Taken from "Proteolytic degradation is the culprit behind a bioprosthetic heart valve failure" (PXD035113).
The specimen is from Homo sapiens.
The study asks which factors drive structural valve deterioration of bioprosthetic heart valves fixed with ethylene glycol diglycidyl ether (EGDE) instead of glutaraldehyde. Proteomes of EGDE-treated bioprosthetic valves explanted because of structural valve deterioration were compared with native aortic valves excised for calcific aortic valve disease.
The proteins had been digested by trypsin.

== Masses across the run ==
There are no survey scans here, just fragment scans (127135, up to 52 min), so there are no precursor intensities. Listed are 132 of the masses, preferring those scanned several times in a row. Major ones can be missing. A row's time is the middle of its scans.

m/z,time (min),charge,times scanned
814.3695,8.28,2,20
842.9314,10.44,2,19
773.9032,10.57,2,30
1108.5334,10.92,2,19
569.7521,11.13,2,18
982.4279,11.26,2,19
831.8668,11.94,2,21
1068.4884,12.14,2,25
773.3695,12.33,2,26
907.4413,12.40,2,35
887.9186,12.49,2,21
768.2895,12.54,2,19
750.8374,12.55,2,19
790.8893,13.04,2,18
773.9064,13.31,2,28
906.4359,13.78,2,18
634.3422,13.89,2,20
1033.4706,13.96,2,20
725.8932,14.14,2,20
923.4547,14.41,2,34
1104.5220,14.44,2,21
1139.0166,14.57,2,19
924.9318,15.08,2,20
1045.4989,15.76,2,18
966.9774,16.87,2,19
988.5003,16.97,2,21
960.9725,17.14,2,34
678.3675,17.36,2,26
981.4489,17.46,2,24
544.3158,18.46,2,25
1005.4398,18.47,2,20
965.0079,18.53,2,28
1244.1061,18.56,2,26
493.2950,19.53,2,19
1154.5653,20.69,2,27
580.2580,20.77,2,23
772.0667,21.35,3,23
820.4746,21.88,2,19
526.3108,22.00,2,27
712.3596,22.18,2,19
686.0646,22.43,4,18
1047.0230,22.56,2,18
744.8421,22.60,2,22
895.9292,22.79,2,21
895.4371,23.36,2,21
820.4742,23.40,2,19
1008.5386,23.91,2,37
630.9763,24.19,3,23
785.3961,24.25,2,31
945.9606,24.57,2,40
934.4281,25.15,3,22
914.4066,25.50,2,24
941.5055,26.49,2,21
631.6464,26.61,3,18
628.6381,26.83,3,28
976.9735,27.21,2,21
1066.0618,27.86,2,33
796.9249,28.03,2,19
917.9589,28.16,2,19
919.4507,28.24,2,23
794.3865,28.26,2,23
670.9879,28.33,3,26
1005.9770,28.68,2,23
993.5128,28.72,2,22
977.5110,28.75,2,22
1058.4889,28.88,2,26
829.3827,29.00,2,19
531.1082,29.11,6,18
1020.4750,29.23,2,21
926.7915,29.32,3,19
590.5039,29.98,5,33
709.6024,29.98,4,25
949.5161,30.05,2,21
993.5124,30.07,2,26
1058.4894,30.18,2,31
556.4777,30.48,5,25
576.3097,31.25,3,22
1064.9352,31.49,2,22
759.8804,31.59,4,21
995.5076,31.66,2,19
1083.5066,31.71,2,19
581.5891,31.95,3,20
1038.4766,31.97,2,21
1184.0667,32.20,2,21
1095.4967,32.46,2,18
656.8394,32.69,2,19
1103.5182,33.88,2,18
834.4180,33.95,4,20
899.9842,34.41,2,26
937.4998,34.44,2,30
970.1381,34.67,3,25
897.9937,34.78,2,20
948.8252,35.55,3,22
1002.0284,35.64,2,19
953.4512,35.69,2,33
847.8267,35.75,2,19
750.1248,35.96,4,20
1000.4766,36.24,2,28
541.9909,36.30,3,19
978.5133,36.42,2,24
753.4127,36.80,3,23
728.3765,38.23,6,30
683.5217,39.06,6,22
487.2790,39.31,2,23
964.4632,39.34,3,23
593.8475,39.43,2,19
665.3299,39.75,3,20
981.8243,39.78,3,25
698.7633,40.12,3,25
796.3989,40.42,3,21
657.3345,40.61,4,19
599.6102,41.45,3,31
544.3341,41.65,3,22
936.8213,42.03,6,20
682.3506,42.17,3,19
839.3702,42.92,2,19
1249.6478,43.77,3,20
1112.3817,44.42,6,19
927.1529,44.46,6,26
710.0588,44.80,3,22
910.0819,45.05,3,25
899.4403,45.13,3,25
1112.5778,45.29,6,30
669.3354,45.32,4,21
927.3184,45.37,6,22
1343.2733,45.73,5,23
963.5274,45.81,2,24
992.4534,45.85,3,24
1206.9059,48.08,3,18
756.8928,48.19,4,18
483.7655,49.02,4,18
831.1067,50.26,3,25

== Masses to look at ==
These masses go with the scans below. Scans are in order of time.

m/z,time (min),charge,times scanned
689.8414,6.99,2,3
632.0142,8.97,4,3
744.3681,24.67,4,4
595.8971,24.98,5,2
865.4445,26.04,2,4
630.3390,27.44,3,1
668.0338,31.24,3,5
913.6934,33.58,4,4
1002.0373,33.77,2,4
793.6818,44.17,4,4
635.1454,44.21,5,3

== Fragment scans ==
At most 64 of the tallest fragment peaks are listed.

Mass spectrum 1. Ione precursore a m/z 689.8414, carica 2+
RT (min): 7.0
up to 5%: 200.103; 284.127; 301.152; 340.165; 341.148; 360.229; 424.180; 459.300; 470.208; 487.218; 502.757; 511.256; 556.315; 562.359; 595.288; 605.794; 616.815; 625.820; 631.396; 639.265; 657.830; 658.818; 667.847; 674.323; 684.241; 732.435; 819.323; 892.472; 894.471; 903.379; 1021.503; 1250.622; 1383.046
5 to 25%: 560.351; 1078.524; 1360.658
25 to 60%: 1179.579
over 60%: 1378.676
Fragment matches: 1378.676 prec, 1179.579 y11, 1078.524 y10, 560.351 y5, 631.396 y6, 616.815 y12-H2O²⁺, 360.229 y3, 511.256 y9²⁺, 340.165 b4-H2O, 1021.503 y9, 892.472 y8, 625.820 y12²⁺, 732.435 y7, 487.218 b5, 1250.622 y12, 819.323 b8, 301.152 b3, 200.103 b2, 459.300 y4
Peptide matches:
- [Carbamidomethyl]-AATGEC[Carbamidomethyl]TATVGKR	0.85
- something unlisted	0.15

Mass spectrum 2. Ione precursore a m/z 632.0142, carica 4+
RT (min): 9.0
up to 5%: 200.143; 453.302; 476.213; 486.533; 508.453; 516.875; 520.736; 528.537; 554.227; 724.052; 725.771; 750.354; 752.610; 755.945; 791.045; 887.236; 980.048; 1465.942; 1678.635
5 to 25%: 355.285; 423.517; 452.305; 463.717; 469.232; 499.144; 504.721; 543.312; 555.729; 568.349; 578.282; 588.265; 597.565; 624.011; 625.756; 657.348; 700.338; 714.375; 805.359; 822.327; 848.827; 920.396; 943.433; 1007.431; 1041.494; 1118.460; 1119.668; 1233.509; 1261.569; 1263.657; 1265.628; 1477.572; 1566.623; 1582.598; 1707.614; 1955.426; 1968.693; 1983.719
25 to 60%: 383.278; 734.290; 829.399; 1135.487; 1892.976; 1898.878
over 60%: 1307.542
Fragment matches: 1307.542 y11, 1135.487 y9, 383.278 b3, 829.399 b7, 734.290 y12²⁺, 543.312 b4, 1582.598 y13, 1118.460 y9-NH3, 625.756 y10²⁺, 1007.431 y8, 657.348 b5, 355.285 a3, 1233.509 y10-NH3, 588.265 y4-NH3, 805.359 y6, 920.396 y7, 714.375 b6, 943.433 b8, 848.827 y14²⁺, 463.717 b8-NH3²⁺, 752.610 y19³⁺, 1678.635 y14-H2O, 520.736 b9-H2O²⁺, 725.771 y12-NH3²⁺
Peptide matches:
- RLLC[Carbamidomethyl]NGDNDC[Carbamidomethyl]GDQSDEANC[Carbamidomethyl]RR	0.99

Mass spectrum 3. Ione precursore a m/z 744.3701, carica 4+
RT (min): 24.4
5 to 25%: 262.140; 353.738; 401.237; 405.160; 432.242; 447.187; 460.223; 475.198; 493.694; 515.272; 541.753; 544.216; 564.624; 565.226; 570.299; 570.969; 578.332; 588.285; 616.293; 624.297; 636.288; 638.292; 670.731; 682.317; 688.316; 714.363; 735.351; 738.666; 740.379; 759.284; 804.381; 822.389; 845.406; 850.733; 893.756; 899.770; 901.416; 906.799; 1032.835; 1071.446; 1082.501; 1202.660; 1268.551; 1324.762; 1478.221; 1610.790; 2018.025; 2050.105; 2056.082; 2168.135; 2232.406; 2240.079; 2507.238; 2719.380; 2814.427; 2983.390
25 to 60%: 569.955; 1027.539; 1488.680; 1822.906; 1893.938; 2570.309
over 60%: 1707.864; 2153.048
Fragment matches: 1488.680 b13, 2570.309 y22, 1027.539 y8, 2814.427 y24, 262.140 y2, 638.292 b11²⁺, 405.160 b3, 901.416 b16-H2O²⁺, 2018.025 y17, 682.317 b18³⁺, 578.332 y9²⁺
Peptide matches:
- C[Carbamidomethyl]PFPSRPDNGFVNYPAKPTLYYKDK	0.90
Further peaks fit a co-eluting peptide: FLC[Carbamidomethyl]TGGVSPYADPNTC[Carbamidomethyl]RGDSGGPLIVHK/4 at m/z 744.61, with 735.351 b7, 1082.501 b10, 1707.864 y16, 1893.938 y18

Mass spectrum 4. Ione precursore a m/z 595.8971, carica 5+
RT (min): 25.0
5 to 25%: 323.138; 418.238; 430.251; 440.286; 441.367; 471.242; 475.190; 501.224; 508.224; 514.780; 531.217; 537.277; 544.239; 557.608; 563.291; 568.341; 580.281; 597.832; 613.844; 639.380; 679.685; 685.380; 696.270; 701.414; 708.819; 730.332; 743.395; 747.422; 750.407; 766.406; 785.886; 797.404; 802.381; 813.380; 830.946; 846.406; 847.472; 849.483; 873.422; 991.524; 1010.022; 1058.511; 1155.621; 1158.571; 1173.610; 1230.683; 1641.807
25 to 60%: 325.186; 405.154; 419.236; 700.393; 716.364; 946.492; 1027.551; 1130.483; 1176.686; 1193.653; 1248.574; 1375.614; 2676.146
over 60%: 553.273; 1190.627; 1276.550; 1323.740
Fragment matches: 1323.740 y11, 553.273 internal PSRPD, 1276.550 b11, 1027.551 y8, 1375.614 b12, 716.364 y5, 405.154 b3, 1058.511 y18-H2O²⁺, 1010.022 y17²⁺, 613.844 y10²⁺, 440.286 internal KPTL
Peptide matches:
- C[Carbamidomethyl]PFPSRPDN[Deamidated]GFVNYPAKPTLYYKDK	0.85
- something unlisted	0.15

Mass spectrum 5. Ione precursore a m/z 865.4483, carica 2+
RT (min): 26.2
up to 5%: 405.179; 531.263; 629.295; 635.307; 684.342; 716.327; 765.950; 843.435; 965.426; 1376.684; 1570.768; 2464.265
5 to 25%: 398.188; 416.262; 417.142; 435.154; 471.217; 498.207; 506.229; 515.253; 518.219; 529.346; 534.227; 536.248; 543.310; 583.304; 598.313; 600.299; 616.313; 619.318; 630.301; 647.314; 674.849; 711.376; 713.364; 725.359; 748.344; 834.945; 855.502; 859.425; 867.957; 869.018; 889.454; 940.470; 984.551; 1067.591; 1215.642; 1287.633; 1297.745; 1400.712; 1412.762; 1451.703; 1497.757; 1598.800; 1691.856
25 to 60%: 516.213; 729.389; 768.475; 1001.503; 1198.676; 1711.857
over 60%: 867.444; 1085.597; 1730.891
Fragment matches: 729.389 b6, 1001.503 y9, 711.376 b6-H2O, 1497.757 b13, 1598.800 b14, 515.253 b4, 1215.642 y11, 616.313 b5
Peptide matches:
- WKEATIPGHLNSYTI	0.65
- something unlisted	0.35

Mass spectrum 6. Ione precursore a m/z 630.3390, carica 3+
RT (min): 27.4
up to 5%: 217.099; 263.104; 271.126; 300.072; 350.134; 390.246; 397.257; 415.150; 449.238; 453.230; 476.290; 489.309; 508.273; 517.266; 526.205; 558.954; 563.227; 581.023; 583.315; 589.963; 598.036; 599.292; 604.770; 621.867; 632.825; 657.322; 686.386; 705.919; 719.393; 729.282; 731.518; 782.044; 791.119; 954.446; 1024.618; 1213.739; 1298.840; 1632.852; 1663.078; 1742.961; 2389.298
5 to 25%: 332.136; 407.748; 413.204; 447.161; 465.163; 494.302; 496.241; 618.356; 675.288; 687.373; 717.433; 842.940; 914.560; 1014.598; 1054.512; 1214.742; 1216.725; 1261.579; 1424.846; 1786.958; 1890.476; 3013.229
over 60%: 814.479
Fragment matches: 814.479 y7, 1014.598 y9, 1424.846 y13, 618.356 y5, 717.433 y6, 675.288 b6, 465.163 b4, 407.748 y7²⁺, 413.204 internal SDPI, 489.309 y4, 263.104 b2, 350.134 b3, 390.246 y3
Peptide matches:
- FDSDPITVTVPVEVSRK	0.99

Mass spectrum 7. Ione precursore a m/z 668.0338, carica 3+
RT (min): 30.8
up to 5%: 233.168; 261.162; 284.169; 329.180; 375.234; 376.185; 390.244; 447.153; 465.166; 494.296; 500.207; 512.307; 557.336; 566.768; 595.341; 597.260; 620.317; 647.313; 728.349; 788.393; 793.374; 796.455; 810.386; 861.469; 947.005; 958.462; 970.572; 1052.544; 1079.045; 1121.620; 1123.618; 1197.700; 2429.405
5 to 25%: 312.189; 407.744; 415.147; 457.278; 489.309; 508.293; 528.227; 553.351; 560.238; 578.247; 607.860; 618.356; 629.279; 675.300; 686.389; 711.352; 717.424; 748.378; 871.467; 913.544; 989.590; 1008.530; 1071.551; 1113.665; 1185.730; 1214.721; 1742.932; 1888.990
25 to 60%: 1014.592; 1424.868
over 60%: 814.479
Compared with scan 6, the neutral mass is about 113.08 Da heavier. Shared peaks include scan 6's y3, y4, y5, y6, y7, y7²⁺, y9 and y13. Moved by the same mass: that scan's b2 to 376.185 (b3 here), b4 to 578.247 (b5 here).
Fragment matches: 814.479 y7, 1014.592 y9, 1424.868 y13, 1214.721 y11, 871.467 y16²⁺, 407.744 y7²⁺, 913.544 y8, 578.247 b5, 717.424 y6, 618.356 y5, 1113.665 y10, 1888.990 y17, 675.300 b6, 1071.551 b10-H2O, 489.309 y4, 607.860 y11²⁺, 560.238 b5-H2O, 457.278 y8²⁺, 415.147 internal DSDP, 261.162 b2, 390.244 y3, 796.455 y7-H2O, 512.307 internal PITVT, 788.393 b7, 465.166 internal FDSD, 233.168 a2, 376.185 b3, 1197.700 y11-NH3, 557.336 y10²⁺
Peptide matches:
- LFDSDPITVTVPVEVSRK	0.99

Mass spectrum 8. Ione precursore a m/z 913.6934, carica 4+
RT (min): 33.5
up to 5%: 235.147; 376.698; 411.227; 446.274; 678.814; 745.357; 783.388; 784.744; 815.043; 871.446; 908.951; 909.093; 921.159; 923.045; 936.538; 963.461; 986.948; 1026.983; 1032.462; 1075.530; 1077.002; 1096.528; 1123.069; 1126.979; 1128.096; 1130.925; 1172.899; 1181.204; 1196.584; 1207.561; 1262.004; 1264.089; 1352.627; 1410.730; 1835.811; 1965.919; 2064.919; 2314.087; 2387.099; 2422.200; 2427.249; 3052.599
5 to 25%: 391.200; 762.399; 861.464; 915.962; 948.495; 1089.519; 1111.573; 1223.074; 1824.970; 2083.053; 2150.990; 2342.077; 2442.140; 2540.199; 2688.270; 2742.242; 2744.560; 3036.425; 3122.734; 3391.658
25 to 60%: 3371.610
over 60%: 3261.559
Fragment matches: 3261.559 y29, 3371.610 y30-H2O, 2442.140 b22, 948.495 y8, 762.399 y6, 3036.425 y27, 391.200 b3, 861.464 y7, 1111.573 y9, 2688.270 y24-NH3, 235.147 a2, 1075.530 b9, 1965.919 b17-NH3, 745.357 y6-NH3, 446.274 y3, 1352.627 b24²⁺
Peptide matches:
- VYQPQPHPQPPPYGHC[Carbamidomethyl]VTDSGVVYSVGMQWLK	0.90

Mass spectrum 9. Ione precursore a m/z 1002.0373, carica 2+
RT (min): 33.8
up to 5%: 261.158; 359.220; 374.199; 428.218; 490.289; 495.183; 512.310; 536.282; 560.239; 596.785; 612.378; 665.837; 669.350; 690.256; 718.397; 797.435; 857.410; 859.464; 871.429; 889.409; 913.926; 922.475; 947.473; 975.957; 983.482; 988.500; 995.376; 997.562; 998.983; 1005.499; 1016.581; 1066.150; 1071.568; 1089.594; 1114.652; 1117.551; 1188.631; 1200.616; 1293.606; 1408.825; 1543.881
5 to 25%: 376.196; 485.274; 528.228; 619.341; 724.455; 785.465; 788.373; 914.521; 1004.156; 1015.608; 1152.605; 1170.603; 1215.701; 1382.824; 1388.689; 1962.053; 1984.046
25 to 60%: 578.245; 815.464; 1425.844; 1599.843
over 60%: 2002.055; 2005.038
Relative to scan 7, the neutral mass is about 0.98 Da heavier. The peaks in common include that scan's b2 and b5. Moved by the same mass: that scan's y4 to 490.289, y5 to 619.341, y6 to 718.397, y7 to 815.464, y8 to 914.521.
Fragment matches: 1425.844 y13, 815.464 y7, 578.245 b5, 1215.701 y11, 1170.603 b11-H2O, 619.341 y5, 914.521 y8, 788.373 b7, 871.429 b8-H2O, 560.239 b5-H2O, 490.289 y4, 988.500 b9, 1188.631 b11, 1114.652 y10, 718.397 y6, 997.562 y9-H2O, 1408.825 y13-NH3, 512.310 internal PITVT, 374.199 y3-NH3, 261.158 b2
Peptide matches:
- LFDSDPITVTVPVEVSR[Deamidated]K	0.85
- something unlisted	0.15

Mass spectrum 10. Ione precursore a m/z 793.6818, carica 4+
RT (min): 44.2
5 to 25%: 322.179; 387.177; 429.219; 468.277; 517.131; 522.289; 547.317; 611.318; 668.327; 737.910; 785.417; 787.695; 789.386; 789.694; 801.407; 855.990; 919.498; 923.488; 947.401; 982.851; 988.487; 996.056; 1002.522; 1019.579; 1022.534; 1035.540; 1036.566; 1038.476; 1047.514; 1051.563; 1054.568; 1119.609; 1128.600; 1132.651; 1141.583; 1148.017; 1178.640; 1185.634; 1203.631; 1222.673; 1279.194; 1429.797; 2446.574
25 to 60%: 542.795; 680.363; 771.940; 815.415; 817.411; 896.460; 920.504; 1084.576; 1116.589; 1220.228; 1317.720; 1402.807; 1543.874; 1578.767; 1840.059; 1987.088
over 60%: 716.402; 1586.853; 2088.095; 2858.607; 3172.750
Fragment matches: 2088.095 b19, 680.363 y6, 1084.576 y10, 920.504 b17²⁺, 817.411 y7, 542.795 y10²⁺, 815.415 y15²⁺, 1987.088 b18, 771.940 b14²⁺, 1429.797 b13, 522.289 y4, 1128.600 b21²⁺, 1119.609 b21-H2O²⁺, 547.317 b15³⁺, 1185.634 y11, 855.990 b16²⁺, 1019.579 b9-H2O, 1132.651 b10-H2O, 1002.522 y19-H2O²⁺
Peptide matches:
- LLSHC[Carbamidomethyl]LLVTLAAHLPAEFTPAVHASLDKF	0.90

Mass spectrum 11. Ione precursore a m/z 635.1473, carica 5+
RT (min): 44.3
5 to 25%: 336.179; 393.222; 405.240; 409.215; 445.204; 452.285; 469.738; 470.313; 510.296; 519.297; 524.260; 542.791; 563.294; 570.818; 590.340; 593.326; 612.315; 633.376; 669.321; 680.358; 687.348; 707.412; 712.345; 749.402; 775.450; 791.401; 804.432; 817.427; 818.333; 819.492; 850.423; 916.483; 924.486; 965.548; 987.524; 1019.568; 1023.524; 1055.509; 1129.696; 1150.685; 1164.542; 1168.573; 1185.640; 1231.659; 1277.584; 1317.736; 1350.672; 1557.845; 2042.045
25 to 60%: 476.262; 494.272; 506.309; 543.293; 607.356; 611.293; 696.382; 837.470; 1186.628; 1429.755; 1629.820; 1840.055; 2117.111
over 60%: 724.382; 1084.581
The same neutral mass as scan 10, in a different charge state and at about the same time. Shared peaks include that scan's y6, y7, y10, y10²⁺ and y11.
Fragment matches: 724.382 b6, 1084.581 y10, 837.470 b7, 611.293 b5, 2117.111 y20-H2O, 1629.820 y15, 1429.755 y26²⁺, 494.272 y9²⁺, 476.262 internal PAVHA, 409.215 y3, 817.427 y7, 987.524 y9, 680.358 y6, 542.791 y10²⁺, 1185.640 y11, 916.483 y8, 593.326 y11²⁺, 563.294 internal PAVHAS, 510.296 b9-H2O²⁺, 1019.568 b9-H2O, 1150.685 b10, 519.297 b9²⁺
Peptide matches:
- LLSHC[Carbamidomethyl]LLVTLAAHLPAEFTPAVHASLDKF	0.99

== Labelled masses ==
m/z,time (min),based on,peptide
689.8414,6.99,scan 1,[Carbamidomethyl]-AATGEC[Carbamidomethyl]TATVGKR
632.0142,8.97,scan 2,RLLC[Carbamidomethyl]NGDNDC[Carbamidomethyl]GDQSDEANC[Carbamidomethyl]RR
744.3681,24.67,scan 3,C[Carbamidomethyl]PFPSRPDNGFVNYPAKPTLYYKDK
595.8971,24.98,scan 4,C[Carbamidomethyl]PFPSRPDN[Deamidated]GFVNYPAKPTLYYKDK
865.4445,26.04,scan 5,WKEATIPGHLNSYTI (uncertain)
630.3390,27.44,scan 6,FDSDPITVTVPVEVSRK
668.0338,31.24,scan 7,LFDSDPITVTVPVEVSRK
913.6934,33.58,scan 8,VYQPQPHPQPPPYGHC[Carbamidomethyl]VTDSGVVYSVGMQWLK
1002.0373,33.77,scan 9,LFDSDPITVTVPVEVSR[Deamidated]K
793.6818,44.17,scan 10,LLSHC[Carbamidomethyl]LLVTLAAHLPAEFTPAVHASLDKF
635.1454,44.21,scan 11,LLSHC[Carbamidomethyl]LLVTLAAHLPAEFTPAVHASLDKF